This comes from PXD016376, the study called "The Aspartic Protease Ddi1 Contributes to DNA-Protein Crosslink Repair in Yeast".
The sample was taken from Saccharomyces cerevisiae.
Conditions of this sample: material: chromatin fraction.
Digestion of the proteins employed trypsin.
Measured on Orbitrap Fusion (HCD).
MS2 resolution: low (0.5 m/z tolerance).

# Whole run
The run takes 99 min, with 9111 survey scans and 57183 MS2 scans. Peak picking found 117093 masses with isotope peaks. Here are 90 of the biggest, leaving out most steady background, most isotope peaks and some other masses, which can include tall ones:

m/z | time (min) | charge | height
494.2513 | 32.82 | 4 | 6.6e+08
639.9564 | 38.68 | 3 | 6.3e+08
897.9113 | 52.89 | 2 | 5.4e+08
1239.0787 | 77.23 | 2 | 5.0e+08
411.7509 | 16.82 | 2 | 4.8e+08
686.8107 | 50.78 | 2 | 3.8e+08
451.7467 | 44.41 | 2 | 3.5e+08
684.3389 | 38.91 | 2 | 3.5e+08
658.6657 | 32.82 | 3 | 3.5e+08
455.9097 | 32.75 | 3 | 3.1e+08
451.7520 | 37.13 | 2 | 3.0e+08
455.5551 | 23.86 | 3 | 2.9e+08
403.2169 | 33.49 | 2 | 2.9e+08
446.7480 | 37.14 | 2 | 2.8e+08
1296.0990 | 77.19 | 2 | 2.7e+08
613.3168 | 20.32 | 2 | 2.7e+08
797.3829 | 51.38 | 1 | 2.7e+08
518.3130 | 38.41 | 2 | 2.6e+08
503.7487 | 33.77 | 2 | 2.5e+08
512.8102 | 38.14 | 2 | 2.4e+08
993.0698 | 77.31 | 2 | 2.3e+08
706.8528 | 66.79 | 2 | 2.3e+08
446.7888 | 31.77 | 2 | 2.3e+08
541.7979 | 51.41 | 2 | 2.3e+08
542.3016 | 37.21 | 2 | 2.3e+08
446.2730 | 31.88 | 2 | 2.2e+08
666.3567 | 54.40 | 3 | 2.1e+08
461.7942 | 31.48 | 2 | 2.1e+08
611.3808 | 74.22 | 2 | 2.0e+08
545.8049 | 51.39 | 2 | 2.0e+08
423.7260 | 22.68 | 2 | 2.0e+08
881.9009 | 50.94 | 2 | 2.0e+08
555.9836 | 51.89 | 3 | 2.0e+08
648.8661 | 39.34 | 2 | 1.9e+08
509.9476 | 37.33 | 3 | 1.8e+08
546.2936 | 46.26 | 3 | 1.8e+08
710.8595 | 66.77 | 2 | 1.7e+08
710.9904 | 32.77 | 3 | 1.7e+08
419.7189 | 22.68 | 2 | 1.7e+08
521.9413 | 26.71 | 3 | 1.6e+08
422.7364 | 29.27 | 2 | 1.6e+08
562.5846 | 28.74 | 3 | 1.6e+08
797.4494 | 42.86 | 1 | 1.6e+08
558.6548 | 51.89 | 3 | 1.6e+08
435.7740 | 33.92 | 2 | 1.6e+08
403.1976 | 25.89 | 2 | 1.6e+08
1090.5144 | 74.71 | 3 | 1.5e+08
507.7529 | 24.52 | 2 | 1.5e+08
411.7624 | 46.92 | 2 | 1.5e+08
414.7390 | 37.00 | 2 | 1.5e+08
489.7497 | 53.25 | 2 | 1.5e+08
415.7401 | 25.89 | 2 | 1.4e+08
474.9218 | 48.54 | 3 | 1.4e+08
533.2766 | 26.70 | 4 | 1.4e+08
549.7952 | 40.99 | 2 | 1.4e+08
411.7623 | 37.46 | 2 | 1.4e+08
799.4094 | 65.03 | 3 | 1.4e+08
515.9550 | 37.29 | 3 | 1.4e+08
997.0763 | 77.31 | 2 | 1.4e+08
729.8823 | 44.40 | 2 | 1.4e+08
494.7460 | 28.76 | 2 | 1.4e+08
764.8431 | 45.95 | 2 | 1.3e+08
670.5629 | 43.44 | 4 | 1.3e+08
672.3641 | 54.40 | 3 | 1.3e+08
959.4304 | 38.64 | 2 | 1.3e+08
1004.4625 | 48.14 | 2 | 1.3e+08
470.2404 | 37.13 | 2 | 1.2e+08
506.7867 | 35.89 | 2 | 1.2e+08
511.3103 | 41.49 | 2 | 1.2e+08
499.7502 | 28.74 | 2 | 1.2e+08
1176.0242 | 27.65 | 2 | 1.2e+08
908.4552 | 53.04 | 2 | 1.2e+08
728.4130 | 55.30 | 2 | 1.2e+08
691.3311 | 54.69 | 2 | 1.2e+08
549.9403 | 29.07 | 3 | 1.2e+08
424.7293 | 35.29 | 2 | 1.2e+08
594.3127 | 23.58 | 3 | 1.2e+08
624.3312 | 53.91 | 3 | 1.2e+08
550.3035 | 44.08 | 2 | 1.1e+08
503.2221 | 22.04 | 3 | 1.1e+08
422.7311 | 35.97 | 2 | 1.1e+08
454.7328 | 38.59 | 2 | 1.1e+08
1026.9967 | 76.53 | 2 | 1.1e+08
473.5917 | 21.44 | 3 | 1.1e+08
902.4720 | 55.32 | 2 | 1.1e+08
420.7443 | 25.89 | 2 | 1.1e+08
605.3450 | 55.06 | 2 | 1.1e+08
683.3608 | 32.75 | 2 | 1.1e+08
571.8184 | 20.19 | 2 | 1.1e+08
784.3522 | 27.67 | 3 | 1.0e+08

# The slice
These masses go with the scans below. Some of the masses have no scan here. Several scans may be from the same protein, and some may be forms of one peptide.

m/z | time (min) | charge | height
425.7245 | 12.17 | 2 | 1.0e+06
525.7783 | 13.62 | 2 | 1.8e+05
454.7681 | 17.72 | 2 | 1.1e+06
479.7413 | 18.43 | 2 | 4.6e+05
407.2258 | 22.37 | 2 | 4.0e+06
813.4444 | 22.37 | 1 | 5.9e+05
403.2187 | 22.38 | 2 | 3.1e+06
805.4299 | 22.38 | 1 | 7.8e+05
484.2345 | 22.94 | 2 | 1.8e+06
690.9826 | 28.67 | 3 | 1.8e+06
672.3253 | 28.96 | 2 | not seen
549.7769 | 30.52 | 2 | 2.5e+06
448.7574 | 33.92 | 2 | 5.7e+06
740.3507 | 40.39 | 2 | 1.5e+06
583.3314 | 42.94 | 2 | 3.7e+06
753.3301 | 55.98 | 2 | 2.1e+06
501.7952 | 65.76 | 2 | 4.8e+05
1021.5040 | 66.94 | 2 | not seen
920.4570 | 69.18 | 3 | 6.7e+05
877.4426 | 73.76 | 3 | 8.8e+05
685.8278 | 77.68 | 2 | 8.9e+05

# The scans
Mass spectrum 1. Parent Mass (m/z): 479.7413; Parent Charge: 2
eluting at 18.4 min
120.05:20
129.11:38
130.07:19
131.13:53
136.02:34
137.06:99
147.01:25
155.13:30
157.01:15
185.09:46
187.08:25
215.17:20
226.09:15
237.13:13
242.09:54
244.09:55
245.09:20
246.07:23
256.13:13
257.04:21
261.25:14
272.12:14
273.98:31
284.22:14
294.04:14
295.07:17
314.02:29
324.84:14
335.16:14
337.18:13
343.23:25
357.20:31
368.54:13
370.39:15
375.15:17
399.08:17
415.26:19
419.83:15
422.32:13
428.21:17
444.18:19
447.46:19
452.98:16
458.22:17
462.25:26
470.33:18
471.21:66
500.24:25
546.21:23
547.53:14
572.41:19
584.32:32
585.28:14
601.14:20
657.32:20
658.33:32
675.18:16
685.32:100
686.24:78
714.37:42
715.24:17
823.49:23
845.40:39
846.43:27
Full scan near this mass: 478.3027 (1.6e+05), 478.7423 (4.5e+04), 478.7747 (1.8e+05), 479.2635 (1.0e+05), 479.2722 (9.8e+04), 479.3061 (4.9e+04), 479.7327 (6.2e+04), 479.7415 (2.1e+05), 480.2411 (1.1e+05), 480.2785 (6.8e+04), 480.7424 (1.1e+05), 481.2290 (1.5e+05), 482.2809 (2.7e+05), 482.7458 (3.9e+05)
Rank 1: LC[Carbamidomethyl]TLNDSK[Label:13C(6)15N(2)]
Confidence in the match: 0.99
From: Nucleoporin SEH1 (SEH1, P53011)
Fragment ions:
| m/z | ion |
|---|---|
| 137.06 | y(1)-H2O |
| 155.13 | y(1) |
| 242.09 | y(2) |
| 246.07 | a(2) |
| 256.13 | b(2)-H2O |
| 273.98 | b(2) |
| 343.23 | y(6)²⁺ |
| 357.20 | y(3) |
| 375.15 | b(3) |
| 471.21 | y(4) |
| 584.32 | y(5) |
| 685.32 | y(6) |
| 845.40 | y(7) |
| 846.43 | y(7) isotope |

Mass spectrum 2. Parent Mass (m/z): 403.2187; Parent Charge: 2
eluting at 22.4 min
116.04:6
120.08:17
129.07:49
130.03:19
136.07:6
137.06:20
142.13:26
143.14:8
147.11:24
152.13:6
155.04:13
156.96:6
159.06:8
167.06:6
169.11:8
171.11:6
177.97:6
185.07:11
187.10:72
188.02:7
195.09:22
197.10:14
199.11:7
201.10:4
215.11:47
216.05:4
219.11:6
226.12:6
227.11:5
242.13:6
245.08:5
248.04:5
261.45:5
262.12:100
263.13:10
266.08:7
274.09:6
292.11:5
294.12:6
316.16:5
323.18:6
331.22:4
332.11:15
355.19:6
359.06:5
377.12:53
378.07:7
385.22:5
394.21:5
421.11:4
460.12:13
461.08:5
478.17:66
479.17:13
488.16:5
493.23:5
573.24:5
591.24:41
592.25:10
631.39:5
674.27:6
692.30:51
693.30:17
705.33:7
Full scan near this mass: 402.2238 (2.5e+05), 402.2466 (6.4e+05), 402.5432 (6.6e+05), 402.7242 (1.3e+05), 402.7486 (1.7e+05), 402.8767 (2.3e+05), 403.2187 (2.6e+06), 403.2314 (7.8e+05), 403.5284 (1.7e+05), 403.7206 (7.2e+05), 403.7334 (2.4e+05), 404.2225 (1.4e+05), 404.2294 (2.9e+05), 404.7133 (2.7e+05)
Rank 1: ITLDTDK
Confidence in the match: 0.95
From: Bifunctional purine biosynthetic protein ADE5,7 (ADE57, P07244)
Fragment ions:
| m/z | ion |
|---|---|
| 129.07 | y(1)-H2O |
| 147.11 | y(1) |
| 187.10 | a(2) |
| 197.10 | b(2)-H2O |
| 215.11 | b(2) |
| 245.08 | y(2)-NH3 |
| 262.12 | y(2) |
| 460.12 | y(4)-H2O |
| 478.17 | y(4) |
| 479.17 | y(4) isotope |
| 573.24 | y(5)-H2O |
| 591.24 | y(5) |
| 592.25 | y(5) isotope |
| 674.27 | y(6)-H2O |
| 692.30 | y(6) |
| 693.30 | y(6) isotope |

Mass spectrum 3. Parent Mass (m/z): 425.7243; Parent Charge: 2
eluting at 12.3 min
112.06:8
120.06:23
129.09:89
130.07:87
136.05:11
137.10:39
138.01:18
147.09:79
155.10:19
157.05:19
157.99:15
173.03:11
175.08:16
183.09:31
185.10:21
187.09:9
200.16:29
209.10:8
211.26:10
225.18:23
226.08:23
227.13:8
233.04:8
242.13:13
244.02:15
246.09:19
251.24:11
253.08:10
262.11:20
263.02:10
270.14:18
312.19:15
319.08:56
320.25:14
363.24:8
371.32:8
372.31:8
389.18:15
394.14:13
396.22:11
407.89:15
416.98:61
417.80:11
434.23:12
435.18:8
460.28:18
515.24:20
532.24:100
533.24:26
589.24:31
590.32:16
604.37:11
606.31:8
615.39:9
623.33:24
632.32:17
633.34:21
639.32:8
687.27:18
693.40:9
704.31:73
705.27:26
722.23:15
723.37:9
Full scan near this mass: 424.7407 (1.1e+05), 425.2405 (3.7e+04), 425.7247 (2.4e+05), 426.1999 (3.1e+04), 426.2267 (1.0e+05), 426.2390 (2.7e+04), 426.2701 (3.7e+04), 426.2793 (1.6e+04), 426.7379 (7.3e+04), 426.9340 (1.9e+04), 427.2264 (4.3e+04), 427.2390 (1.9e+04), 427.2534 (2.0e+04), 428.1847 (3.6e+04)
Rank 1: RIFDGDK
Confidence in the match: 0.99
From: Bifunctional purine biosynthetic protein ADE5,7 (ADE57, P07244)
Fragment ions:
| m/z | ion |
|---|---|
| 120.06 | imm(F) |
| 129.09 | a(1) |
| 147.09 | y(1) |
| 242.13 | a(2) |
| 253.08 | b(2)-NH3 |
| 262.11 | y(2) |
| 270.14 | b(2) |
| 319.08 | y(3) |
| 389.18 | a(3) |
| 416.98 | precursor-H2O²⁺ |
| 434.23 | y(4) |
| 515.24 | b(4)-NH3 |
| 532.24 | b(4) |
| 533.24 | b(4) isotope |
| 589.24 | b(5) |
| 590.32 | b(5) isotope |
| 687.27 | b(6)-NH3 |
| 704.31 | b(6) |
| 705.27 | b(6) isotope |

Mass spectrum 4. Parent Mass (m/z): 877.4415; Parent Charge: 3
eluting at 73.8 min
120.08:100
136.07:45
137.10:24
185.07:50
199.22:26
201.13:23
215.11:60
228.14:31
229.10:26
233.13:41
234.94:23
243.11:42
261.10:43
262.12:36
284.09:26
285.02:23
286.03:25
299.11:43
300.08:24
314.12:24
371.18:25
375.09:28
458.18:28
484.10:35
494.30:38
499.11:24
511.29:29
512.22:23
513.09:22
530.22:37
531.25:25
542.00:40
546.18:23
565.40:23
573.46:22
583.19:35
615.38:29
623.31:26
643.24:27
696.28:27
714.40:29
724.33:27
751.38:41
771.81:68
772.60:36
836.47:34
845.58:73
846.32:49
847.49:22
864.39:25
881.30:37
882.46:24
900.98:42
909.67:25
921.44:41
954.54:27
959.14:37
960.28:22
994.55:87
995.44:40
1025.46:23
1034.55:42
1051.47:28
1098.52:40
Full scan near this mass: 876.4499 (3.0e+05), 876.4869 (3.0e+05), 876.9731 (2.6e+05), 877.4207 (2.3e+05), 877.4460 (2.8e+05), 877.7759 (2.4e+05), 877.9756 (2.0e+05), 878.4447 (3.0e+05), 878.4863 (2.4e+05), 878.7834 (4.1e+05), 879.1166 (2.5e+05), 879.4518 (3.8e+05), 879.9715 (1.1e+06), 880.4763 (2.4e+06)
Rank 1: LEGDDIAVQFPFSLSFLQDHSVR[Label:13C(6)15N(4)]
Confidence in the match: 0.99
From: Glucosidase 2 subunit alpha (ROT2, P38138)
Fragment ions:
| m/z | ion |
|---|---|
| 120.08 | imm(F) |
| 185.07 | y(1) |
| 215.11 | a(2) |
| 243.11 | b(2) |
| 284.09 | y(2) |
| 371.18 | y(3) |
| 530.22 | b(5) |
| 623.31 | y(5) |
| 643.24 | b(6) |
| 696.28 | b(7)-H2O |
| 714.40 | b(7) or y(12)-H2O²⁺ |
| 751.38 | y(6) |
| 771.81 | y(13)²⁺ |
| 845.58 | y(14)²⁺ |
| 864.39 | y(7) |
| 909.67 | y(15)²⁺ |
| 959.14 | y(16)²⁺ |
| 994.55 | y(17)²⁺ |
| 1051.47 | y(18)²⁺ |
| 1098.52 | y(9) |

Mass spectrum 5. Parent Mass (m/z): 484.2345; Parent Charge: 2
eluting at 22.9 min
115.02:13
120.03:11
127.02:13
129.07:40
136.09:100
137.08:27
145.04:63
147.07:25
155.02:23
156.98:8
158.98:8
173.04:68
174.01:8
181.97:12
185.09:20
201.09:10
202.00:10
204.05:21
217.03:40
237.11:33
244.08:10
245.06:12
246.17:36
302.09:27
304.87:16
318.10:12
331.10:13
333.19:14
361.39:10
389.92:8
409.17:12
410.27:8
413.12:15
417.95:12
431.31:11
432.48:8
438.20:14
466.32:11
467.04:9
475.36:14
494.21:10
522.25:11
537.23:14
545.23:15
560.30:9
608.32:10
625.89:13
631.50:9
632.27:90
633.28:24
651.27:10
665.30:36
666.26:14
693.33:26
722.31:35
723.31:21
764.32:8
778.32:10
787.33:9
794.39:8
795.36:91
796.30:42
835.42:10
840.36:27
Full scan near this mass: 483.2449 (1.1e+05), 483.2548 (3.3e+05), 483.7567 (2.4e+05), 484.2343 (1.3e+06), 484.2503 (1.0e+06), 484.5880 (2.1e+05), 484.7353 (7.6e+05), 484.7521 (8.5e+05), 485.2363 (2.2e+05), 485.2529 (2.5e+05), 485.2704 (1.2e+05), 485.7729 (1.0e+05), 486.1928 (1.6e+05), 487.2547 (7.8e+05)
Rank 1: ATYSNEFK[Label:13C(6)15N(2)]
Confidence in the match: 0.99
From: Nucleoporin SEH1 (SEH1, P53011)
Fragment ions:
| m/z | ion |
|---|---|
| 120.03 | imm(F) |
| 136.09 | imm(Y) |
| 145.04 | a(2) |
| 155.02 | b(2)-H2O or y(1) |
| 173.04 | b(2) |
| 302.09 | y(2) |
| 318.10 | b(3)-H2O |
| 431.31 | y(3) |
| 475.36 | precursor-H2O²⁺ |
| 537.23 | b(5) |
| 545.23 | y(4) |
| 632.27 | y(5) |
| 633.28 | y(5) isotope |
| 778.32 | y(6)-NH3 |
| 795.36 | y(6) |
| 796.30 | y(6) isotope |

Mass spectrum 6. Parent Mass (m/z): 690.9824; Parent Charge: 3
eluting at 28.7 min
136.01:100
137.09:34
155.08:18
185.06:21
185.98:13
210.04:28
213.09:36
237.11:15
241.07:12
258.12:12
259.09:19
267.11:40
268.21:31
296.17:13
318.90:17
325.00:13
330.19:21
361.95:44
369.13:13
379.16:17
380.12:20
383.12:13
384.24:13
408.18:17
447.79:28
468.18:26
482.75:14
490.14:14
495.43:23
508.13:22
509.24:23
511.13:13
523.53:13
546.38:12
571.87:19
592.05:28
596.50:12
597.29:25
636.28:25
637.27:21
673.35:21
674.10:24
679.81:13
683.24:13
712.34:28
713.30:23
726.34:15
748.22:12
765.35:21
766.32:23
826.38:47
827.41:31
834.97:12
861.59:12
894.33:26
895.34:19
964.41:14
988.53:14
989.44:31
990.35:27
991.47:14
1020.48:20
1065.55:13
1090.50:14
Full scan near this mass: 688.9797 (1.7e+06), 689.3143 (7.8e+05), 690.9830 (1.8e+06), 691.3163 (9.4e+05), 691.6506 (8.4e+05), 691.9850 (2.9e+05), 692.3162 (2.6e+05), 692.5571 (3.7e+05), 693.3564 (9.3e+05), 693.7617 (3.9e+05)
Rank 1: EHIQQEESTYNDEAEIK[Label:13C(6)15N(2)]
Confidence in the match: 0.99
From: Nucleolar protein 9 (NOP9, P47077)
Fragment ions:
| m/z | ion |
|---|---|
| 136.01 | imm(Y) |
| 155.08 | y(1) |
| 267.11 | b(2) |
| 268.21 | y(2) |
| 318.90 | b(5)²⁺ |
| 380.12 | b(3) |
| 383.12 | b(6)²⁺ |
| 447.79 | b(7)²⁺ |
| 468.18 | y(4) |
| 495.43 | y(8)²⁺ |
| 597.29 | y(5) |
| 636.28 | b(5) |
| 712.34 | y(6) |
| 765.35 | b(6) |
| 826.38 | y(7) |
| 827.41 | y(7) isotope |
| 894.33 | b(7) |
| 989.44 | y(8) |
| 1090.50 | y(9) |

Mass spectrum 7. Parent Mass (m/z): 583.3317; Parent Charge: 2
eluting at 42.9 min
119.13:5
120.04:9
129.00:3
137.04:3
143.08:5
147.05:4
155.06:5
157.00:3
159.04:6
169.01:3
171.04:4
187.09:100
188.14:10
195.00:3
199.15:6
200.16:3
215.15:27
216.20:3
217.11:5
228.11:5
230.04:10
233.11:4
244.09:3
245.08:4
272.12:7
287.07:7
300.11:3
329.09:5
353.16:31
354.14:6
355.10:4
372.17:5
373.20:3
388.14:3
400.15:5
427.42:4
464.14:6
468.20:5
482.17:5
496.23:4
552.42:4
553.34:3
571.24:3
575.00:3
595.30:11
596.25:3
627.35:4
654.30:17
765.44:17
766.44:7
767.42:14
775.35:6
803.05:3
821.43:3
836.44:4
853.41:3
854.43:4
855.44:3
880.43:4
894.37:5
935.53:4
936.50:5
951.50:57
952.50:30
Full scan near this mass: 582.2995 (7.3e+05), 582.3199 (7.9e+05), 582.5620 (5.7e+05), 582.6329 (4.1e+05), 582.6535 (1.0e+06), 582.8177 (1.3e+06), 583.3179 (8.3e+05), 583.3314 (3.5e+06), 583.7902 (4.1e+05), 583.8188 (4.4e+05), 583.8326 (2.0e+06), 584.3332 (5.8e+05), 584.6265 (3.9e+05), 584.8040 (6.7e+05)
Rank 1: TLGEGILEPTK[Label:13C(6)15N(2)]
Confidence in the match: 0.99
From: Bifunctional purine biosynthetic protein ADE5,7 (ADE57, P07244)
Fragment ions:
| m/z | ion |
|---|---|
| 137.04 | y(1)-H2O |
| 155.06 | y(1) |
| 187.09 | a(2) |
| 215.15 | b(2) |
| 244.09 | a(3) |
| 272.12 | b(3) |
| 353.16 | y(3) |
| 354.14 | y(3) isotope |
| 482.17 | y(4) |
| 571.24 | b(6) |
| 595.30 | y(5) |
| 596.25 | y(5) isotope |
| 765.44 | y(7) |
| 766.44 | y(7) isotope |
| 951.50 | y(9) |
| 952.50 | y(9) isotope |

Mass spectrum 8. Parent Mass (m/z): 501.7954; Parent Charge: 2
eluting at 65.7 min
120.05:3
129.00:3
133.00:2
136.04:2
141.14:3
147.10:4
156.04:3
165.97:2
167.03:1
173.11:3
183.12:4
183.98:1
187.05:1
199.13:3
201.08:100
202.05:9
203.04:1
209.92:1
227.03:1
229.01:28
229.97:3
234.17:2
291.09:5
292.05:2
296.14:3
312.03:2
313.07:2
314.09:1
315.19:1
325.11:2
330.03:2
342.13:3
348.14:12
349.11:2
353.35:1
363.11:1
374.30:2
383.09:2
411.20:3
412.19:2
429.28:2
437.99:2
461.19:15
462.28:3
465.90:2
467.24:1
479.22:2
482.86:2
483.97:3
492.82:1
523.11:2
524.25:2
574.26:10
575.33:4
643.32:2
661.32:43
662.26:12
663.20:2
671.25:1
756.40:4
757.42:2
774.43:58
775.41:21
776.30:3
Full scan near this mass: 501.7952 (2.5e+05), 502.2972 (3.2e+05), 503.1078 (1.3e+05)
Rank 1: DILSLLGGSK
Confidence in the match: 0.99
From: BTB/POZ domain-containing protein YLR108C (YLR108C, Q12259)
Fragment ions:
| m/z | ion |
|---|---|
| 129.00 | y(1)-H2O |
| 147.10 | y(1) |
| 201.08 | a(2) |
| 229.01 | b(2) |
| 234.17 | y(2) |
| 291.09 | y(3) |
| 330.03 | y(4)-H2O |
| 342.13 | b(3) |
| 348.14 | y(4) |
| 411.20 | b(4)-H2O |
| 429.28 | b(4) |
| 461.19 | y(5) |
| 462.28 | y(5) isotope |
| 574.26 | y(6) |
| 575.33 | y(6) isotope |
| 661.32 | y(7) |
| 662.26 | y(7) isotope |
| 756.40 | y(8)-H2O |
| 774.43 | y(8) |
| 775.41 | y(8) isotope |

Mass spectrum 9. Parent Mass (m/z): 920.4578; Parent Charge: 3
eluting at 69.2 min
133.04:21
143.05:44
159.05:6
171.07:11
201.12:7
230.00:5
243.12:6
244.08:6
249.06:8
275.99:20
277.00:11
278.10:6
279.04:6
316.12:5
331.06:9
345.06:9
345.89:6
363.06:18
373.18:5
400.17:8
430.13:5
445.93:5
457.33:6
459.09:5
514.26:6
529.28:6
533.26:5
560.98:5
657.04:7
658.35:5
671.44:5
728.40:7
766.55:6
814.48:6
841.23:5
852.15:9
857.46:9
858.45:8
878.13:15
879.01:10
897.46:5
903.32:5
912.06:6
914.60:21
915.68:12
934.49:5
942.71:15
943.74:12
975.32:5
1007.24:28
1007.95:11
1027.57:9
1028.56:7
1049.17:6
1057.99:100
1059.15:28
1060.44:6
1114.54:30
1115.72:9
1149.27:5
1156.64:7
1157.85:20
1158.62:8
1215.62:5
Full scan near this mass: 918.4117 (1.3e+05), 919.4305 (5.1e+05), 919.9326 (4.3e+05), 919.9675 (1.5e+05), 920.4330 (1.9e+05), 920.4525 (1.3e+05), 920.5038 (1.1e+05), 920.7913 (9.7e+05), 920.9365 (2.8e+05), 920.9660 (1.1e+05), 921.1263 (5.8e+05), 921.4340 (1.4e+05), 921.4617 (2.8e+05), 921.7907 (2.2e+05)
Rank 1: AVC[Carbamidomethyl]DSLTEEGEIIWELGSLQERPK
Confidence in the match: 0.99
From: Bifunctional purine biosynthetic protein ADE5,7 (ADE57, P07244)
Fragment ions:
| m/z | ion |
|---|---|
| 143.05 | a(2) |
| 159.05 | imm(W) |
| 171.07 | b(2) |
| 244.08 | y(2) |
| 331.06 | b(3) |
| 400.17 | y(3) |
| 514.26 | y(9)²⁺ |
| 529.28 | y(4) |
| 533.26 | b(5) |
| 728.40 | y(12)²⁺ |
| 857.46 | y(7) |
| 878.13 | y(15)²⁺ |
| 897.46 | y(8)-NH3 |
| 942.71 | y(16)²⁺ |
| 1007.24 | y(17)²⁺ |
| 1027.57 | y(9) |
| 1028.56 | y(9) isotope |
| 1057.99 | y(18)²⁺ |
| 1114.54 | y(19)²⁺ |
| 1156.64 | y(10) |
| 1157.85 | y(20)²⁺ |

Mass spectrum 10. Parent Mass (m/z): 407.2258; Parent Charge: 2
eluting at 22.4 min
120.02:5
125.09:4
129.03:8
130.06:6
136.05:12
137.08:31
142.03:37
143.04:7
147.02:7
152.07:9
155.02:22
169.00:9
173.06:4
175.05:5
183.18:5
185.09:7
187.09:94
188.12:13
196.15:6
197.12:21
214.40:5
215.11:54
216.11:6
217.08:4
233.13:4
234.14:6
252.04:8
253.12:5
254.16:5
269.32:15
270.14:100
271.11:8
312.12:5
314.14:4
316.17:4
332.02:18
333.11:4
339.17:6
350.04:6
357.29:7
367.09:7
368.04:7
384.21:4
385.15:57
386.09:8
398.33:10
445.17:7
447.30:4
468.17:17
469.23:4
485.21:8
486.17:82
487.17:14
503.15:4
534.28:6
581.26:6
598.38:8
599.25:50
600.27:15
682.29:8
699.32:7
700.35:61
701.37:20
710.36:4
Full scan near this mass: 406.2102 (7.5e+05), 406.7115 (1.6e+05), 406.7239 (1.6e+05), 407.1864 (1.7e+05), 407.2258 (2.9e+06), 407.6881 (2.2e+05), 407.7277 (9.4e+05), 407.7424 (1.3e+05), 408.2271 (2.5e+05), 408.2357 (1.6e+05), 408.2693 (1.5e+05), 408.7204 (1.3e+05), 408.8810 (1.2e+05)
Compared with scan 2, the neutral mass is about 8.01 Da heavier. Shared peaks include that scan's b(2). Shifted by that mass: that scan's y(1) to 155.02, y(2) to 270.14, y(4) to 486.17, y(5) to 599.25, y(6) to 700.35.
Rank 1: ITLDTDK[Label:13C(6)15N(2)]
Confidence in the match: 0.95
From: Bifunctional purine biosynthetic protein ADE5,7 (ADE57, P07244)
Fragment ions:
| m/z | ion |
|---|---|
| 137.08 | y(1)-H2O |
| 155.02 | y(1) |
| 187.09 | a(2) |
| 197.12 | b(2)-H2O |
| 215.11 | b(2) |
| 270.14 | y(2) |
| 398.33 | precursor-H2O²⁺ |
| 468.17 | y(4)-H2O |
| 486.17 | y(4) |
| 487.17 | y(4) isotope |
| 581.26 | y(5)-H2O |
| 599.25 | y(5) |
| 600.27 | y(5) isotope |
| 682.29 | y(6)-H2O |
| 700.35 | y(6) |
| 701.37 | y(6) isotope |

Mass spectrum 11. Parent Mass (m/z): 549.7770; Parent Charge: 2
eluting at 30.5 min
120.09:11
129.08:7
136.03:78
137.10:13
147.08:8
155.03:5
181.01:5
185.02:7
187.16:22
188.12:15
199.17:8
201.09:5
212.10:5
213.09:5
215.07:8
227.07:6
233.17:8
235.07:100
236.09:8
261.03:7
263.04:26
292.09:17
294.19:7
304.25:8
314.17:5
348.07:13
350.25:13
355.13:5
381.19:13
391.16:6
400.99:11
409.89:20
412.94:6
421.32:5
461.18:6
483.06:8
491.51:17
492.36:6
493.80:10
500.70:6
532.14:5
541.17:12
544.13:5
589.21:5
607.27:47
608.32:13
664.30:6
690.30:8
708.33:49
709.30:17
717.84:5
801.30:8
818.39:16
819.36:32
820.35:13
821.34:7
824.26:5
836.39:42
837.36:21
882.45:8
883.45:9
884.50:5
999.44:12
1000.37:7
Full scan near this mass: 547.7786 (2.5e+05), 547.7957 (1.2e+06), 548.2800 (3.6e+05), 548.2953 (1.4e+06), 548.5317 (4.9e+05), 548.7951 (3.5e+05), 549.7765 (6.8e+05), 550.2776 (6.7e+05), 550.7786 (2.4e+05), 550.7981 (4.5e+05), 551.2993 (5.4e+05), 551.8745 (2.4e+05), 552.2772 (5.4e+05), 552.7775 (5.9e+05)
Rank 1: VYQTPESFK
Confidence in the match: 0.99
From: Nucleolar protein 9 (NOP9, P47077)
Fragment ions:
| m/z | ion |
|---|---|
| 120.09 | imm(F) |
| 129.08 | y(1)-H2O |
| 136.03 | imm(Y) |
| 147.08 | y(1) |
| 235.07 | a(2) |
| 263.04 | b(2) |
| 294.19 | y(2) |
| 304.25 | y(5)²⁺ |
| 381.19 | y(3) |
| 391.16 | b(3) |
| 607.27 | y(5) |
| 608.32 | y(5) isotope |
| 708.33 | y(6) |
| 709.30 | y(6) isotope |
| 818.39 | y(7)-H2O |
| 819.36 | y(7)-NH3 |
| 820.35 | y(7)-NH3 isotope |
| 836.39 | y(7) |
| 837.36 | y(7) isotope |
| 999.44 | y(8) |
| 1000.37 | y(8) isotope |

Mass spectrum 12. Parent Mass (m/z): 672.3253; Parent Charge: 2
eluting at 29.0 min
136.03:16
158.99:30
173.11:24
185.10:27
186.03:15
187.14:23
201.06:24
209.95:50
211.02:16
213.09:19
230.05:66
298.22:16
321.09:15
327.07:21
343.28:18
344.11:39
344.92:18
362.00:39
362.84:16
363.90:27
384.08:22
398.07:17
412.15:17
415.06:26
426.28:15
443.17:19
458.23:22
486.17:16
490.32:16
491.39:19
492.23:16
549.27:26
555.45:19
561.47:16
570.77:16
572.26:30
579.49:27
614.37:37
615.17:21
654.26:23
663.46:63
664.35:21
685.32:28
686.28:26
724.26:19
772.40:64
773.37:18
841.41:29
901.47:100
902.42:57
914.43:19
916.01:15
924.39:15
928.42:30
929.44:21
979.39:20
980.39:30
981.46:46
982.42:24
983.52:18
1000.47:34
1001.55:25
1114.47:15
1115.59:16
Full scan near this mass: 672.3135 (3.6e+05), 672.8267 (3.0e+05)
Rank 1: NDNVESLNSSVR[Label:13C(6)15N(4)]
Confidence in the match: 0.99
From: Large ribosomal subunit protein mL43 (MRPL51, Q06090)
Fragment ions:
| m/z | ion |
|---|---|
| 185.10 | y(1) |
| 213.09 | b(2)-NH3 |
| 230.05 | b(2) |
| 327.07 | b(3)-NH3 |
| 343.28 | y(6)²⁺ |
| 344.11 | b(3) |
| 443.17 | b(4) |
| 458.23 | y(4) |
| 572.26 | y(5) |
| 663.46 | precursor-H2O²⁺ |
| 685.32 | y(6) |
| 772.40 | y(7) |
| 773.37 | y(7) isotope |
| 901.47 | y(8) |
| 902.42 | y(8) isotope |
| 1000.47 | y(9) |
| 1001.55 | y(9) isotope |
| 1114.47 | y(10) |

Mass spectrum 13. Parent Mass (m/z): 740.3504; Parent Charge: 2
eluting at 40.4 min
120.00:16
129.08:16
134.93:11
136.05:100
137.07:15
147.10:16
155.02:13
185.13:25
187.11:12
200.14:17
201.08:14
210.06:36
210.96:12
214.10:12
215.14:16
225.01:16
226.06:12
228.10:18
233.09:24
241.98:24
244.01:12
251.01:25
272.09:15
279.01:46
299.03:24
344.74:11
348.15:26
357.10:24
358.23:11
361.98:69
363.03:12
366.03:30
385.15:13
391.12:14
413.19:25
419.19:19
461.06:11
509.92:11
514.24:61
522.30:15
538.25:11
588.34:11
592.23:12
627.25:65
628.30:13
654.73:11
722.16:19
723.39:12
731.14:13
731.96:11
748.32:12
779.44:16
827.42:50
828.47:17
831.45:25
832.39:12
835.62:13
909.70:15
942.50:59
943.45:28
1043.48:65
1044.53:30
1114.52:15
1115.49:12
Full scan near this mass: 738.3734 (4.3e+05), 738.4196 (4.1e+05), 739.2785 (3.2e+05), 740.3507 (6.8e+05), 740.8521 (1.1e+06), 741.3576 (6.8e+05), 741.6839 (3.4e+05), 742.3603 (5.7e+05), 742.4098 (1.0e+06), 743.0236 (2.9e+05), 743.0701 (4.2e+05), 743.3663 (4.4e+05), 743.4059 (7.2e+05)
Rank 1: YDSATDSLLTNGGR[Label:13C(6)15N(4)]
Confidence in the match: 0.99
From: Bifunctional purine biosynthetic protein ADE5,7 (ADE57, P07244)
Fragment ions:
| m/z | ion |
|---|---|
| 185.13 | y(1) |
| 241.98 | y(2) |
| 251.01 | a(2) |
| 279.01 | b(2) |
| 299.03 | y(3) |
| 348.15 | b(3)-H2O |
| 366.03 | b(3) |
| 413.19 | y(4) |
| 419.19 | b(4)-H2O |
| 514.24 | y(5) |
| 522.30 | y(10)²⁺ |
| 538.25 | b(5) |
| 627.25 | y(6) |
| 628.30 | y(6) isotope |
| 722.16 | b(7)-H2O |
| 827.42 | y(8) |
| 828.47 | y(8) isotope |
| 942.50 | y(9) |
| 943.45 | y(9) isotope |
| 1043.48 | y(10) |
| 1044.53 | y(10) isotope |
| 1114.52 | y(11) |
| 1115.49 | y(11) isotope |

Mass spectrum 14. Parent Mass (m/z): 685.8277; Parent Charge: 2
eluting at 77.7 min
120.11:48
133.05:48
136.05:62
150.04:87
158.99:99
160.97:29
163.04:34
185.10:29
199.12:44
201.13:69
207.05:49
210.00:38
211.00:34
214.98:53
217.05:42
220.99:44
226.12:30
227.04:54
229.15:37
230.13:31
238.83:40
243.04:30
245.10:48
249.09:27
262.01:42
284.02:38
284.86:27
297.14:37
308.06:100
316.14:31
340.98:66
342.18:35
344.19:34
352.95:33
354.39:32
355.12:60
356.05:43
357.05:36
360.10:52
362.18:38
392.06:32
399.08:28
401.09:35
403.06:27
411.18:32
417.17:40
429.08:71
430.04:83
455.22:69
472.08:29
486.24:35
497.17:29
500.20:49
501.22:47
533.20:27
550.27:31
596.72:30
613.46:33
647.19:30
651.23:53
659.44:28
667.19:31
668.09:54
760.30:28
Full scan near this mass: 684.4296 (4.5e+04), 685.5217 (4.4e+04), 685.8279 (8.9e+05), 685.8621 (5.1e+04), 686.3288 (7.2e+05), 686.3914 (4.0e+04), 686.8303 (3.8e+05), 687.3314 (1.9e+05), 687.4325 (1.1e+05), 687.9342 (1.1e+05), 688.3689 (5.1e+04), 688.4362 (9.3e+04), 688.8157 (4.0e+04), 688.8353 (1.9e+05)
Rank 1: DGMPFVGVLFTGM
Confidence in the match: 0.80
From: Bifunctional purine biosynthetic protein ADE5,7 (ADE57, P07244), if the peptide is right
Fragment ions:
| m/z | ion |
|---|---|
| 120.11 | imm(F) |
| 150.04 | y(1) |
| 207.05 | y(2) |
| 308.06 | y(3) |
| 401.09 | b(4) |
| 455.22 | y(4) |
| 647.19 | b(6) |
| 667.19 | y(6) |

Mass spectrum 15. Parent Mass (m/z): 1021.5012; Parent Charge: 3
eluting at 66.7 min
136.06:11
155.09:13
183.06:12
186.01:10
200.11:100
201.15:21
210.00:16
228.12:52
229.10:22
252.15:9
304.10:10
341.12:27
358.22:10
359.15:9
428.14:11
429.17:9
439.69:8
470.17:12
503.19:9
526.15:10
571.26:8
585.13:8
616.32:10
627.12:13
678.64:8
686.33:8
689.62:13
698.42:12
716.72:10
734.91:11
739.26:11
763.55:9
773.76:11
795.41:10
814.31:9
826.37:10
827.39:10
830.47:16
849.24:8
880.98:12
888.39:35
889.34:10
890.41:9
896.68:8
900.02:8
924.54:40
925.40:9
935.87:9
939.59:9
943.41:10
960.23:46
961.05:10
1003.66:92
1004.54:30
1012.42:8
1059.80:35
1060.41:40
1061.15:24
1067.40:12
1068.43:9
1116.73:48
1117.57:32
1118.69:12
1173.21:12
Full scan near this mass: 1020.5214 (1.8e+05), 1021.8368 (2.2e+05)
Rank 1: NILESC[Carbamidomethyl]LLLSASTLGNTRDDWPTAEER with an M+1 precursor
Confidence in the match: 0.99
From: Nucleolar protein 9 (NOP9, P47077)
Fragment ions:
| m/z | ion |
|---|---|
| 200.11 | a(2) |
| 228.12 | b(2) |
| 304.10 | y(2) |
| 341.12 | b(3) |
| 470.17 | b(4) |
| 773.76 | y(13)²⁺ |
| 830.47 | b(7) or y(14)²⁺ |
| 880.98 | y(15)²⁺ |
| 888.39 | y(7) |
| 889.34 | y(7) isotope |
| 924.54 | y(16)²⁺ |
| 943.41 | b(8) |
| 960.23 | y(17)²⁺ |
| 1003.66 | y(18)²⁺ or y(8) |
| 1060.41 | y(19)²⁺ |
| 1116.73 | y(20)²⁺ |
| 1173.21 | y(21)²⁺ |

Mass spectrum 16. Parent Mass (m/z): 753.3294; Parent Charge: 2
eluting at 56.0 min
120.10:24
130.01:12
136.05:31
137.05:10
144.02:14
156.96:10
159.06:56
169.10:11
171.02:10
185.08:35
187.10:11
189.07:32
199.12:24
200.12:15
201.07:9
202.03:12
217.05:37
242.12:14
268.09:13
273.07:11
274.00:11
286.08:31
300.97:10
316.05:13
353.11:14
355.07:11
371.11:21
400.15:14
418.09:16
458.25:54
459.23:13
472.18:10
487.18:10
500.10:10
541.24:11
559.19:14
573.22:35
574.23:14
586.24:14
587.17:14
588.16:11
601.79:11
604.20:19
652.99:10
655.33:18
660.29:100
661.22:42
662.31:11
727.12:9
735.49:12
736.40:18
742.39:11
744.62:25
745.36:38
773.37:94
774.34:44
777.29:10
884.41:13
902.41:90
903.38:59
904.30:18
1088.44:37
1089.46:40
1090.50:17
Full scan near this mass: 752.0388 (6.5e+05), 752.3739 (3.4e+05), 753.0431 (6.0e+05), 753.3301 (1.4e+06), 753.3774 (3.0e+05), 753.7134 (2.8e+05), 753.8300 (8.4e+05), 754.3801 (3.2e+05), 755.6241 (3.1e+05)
Rank 1: DTSNWELSDSWR[Label:13C(6)15N(4)]
Confidence in the match: 0.99
From: Nucleoporin SEH1 (SEH1, P53011)
Fragment ions:
| m/z | ion |
|---|---|
| 159.06 | imm(W) |
| 185.08 | y(1) |
| 189.07 | a(2) |
| 199.12 | b(2)-H2O |
| 217.05 | b(2) |
| 286.08 | b(3)-H2O |
| 353.11 | y(2)-H2O |
| 371.11 | y(2) |
| 400.15 | b(4)-H2O |
| 418.09 | b(4) |
| 458.25 | y(3) |
| 459.23 | y(3) isotope |
| 573.22 | y(4) |
| 574.23 | y(4) isotope |
| 586.24 | b(5)-H2O |
| 601.79 | y(9)²⁺ |
| 604.20 | b(5) |
| 660.29 | y(5) |
| 661.22 | y(5) isotope |
| 773.37 | y(6) |
| 774.34 | y(6) isotope |
| 884.41 | y(7)-H2O |
| 902.41 | y(7) |
| 903.38 | y(7) isotope |
| 1088.44 | y(8) |

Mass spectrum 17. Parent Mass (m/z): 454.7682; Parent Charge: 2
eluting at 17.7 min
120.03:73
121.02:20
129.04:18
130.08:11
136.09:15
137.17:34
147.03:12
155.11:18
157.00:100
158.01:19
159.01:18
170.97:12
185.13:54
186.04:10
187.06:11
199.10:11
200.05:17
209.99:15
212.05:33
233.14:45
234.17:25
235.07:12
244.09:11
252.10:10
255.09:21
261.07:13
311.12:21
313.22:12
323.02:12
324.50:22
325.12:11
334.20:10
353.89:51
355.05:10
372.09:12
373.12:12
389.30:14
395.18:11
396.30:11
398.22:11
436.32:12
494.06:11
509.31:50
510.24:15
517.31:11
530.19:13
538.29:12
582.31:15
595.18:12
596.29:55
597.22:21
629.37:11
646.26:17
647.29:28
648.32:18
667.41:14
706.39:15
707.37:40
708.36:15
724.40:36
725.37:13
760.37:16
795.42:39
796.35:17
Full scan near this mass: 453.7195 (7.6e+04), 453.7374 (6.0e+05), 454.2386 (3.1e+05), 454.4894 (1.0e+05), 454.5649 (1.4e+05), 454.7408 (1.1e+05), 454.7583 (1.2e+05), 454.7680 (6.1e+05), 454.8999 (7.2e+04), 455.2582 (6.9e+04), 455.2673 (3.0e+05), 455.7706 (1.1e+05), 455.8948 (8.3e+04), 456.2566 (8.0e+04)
Rank 1: LAQSPTVGK[Label:13C(6)15N(2)]
Confidence in the match: 0.99
From: Bifunctional purine biosynthetic protein ADE5,7 (ADE57, P07244)
Fragment ions:
| m/z | ion |
|---|---|
| 137.17 | y(1)-H2O |
| 155.11 | y(1) |
| 157.00 | a(2) |
| 185.13 | b(2) |
| 212.05 | y(2) |
| 255.09 | y(5)²⁺ |
| 311.12 | y(3) |
| 313.22 | b(3) |
| 395.18 | y(4)-NH3 |
| 398.22 | y(8)²⁺ |
| 509.31 | y(5) |
| 510.24 | y(5) isotope |
| 596.29 | y(6) |
| 597.22 | y(6) isotope |
| 706.39 | y(7)-H2O |
| 707.37 | y(7)-NH3 |
| 708.36 | y(7)-NH3 isotope |
| 724.40 | y(7) |
| 725.37 | y(7) isotope |
| 795.42 | y(8) |
| 796.35 | y(8) isotope |

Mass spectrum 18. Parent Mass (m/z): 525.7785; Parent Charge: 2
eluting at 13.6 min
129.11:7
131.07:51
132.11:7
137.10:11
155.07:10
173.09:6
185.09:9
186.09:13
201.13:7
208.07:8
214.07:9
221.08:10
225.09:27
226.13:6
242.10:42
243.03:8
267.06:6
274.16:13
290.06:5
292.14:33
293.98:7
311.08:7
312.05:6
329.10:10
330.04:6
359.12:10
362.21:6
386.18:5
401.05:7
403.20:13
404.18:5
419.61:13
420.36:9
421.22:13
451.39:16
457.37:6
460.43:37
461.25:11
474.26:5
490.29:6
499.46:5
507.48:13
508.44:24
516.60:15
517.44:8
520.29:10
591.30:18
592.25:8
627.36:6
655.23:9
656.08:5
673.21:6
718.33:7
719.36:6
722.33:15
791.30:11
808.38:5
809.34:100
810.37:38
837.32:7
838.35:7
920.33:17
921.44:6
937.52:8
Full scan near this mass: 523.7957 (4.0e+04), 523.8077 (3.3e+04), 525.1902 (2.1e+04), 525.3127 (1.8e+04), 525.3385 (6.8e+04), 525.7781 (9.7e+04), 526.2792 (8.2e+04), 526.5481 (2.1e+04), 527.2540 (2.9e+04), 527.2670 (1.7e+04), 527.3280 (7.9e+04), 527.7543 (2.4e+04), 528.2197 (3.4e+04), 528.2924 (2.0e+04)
Rank 1: LQSMAVEHK[Label:13C(6)15N(2)]
Confidence in the match: 0.99
From: Bifunctional purine biosynthetic protein ADE5,7 (ADE57, P07244)
Fragment ions:
| m/z | ion |
|---|---|
| 137.10 | y(1)-H2O |
| 155.07 | y(1) |
| 214.07 | a(2) |
| 225.09 | b(2)-NH3 |
| 242.10 | b(2) |
| 274.16 | y(2)-H2O |
| 292.14 | y(2) |
| 311.08 | b(3)-H2O |
| 329.10 | b(3) |
| 403.20 | y(3)-H2O |
| 421.22 | y(3) |
| 460.43 | y(8)-H2O²⁺ or b(4) |
| 516.60 | precursor-H2O²⁺ |
| 520.29 | y(4) |
| 591.30 | y(5) |
| 592.25 | y(5) isotope |
| 722.33 | y(6) |
| 809.34 | y(7) |
| 810.37 | y(7) isotope |
| 937.52 | y(8) |

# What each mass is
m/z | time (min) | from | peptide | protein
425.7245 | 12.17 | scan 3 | RIFDGDK | ADE57
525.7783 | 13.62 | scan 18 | LQSMAVEHK[Label:13C(6)15N(2)] | ADE57
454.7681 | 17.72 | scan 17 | LAQSPTVGK[Label:13C(6)15N(2)] | ADE57
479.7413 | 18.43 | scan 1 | LC[Carbamidomethyl]TLNDSK[Label:13C(6)15N(2)] | SEH1
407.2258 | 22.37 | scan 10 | ITLDTDK[Label:13C(6)15N(2)] | ADE57
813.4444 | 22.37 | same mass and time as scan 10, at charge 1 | ITLDTDK[Label:13C(6)15N(2)] | ADE57
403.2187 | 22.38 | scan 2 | ITLDTDK | ADE57
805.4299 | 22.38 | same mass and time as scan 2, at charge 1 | ITLDTDK | ADE57
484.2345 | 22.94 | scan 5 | ATYSNEFK[Label:13C(6)15N(2)] | SEH1
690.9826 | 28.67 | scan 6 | EHIQQEESTYNDEAEIK[Label:13C(6)15N(2)] | NOP9
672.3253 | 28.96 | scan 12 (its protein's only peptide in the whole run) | NDNVESLNSSVR[Label:13C(6)15N(4)] | MRPL51 (rests on one peptide)
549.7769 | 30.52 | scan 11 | VYQTPESFK | NOP9
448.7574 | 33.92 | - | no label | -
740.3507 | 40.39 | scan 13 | YDSATDSLLTNGGR[Label:13C(6)15N(4)] | ADE57
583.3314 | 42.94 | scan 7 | TLGEGILEPTK[Label:13C(6)15N(2)] | ADE57
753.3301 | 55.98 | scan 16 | DTSNWELSDSWR[Label:13C(6)15N(4)] | SEH1
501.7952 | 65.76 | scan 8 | DILSLLGGSK | YLR108C
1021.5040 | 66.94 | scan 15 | NILESC[Carbamidomethyl]LLLSASTLGNTRDDWPTAEER with an M+1 precursor | NOP9
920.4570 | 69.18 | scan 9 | AVC[Carbamidomethyl]DSLTEEGEIIWELGSLQERPK | ADE57
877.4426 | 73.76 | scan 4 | LEGDDIAVQFPFSLSFLQDHSVR[Label:13C(6)15N(4)] | ROT2
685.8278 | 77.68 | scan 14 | DGMPFVGVLFTGM (uncertain) | ADE57, if the peptide is right

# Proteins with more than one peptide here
- Scans 1, 5 and 16: 3 peptides of Nucleoporin SEH1 (SEH1, P53011). These scans cover residues 41-52, 101-108 and 333-340 of its 349 residues.
- Scans 2, 3, 7, 9, 10, 13, 17 and 18: 7 peptides of Bifunctional purine biosynthetic protein ADE5,7 (ADE57, P07244). These scans cover residues 20-28, 61-69, 224-230, 366-372, 386-399, 667-677 and 765-788 of its 802 residues. Scan 14 may belong here too.
- Scans 6, 11 and 15: 3 peptides of Nucleolar protein 9 (NOP9, P47077). These scans cover residues 29-45, 251-259 and 459-485 of its 666 residues.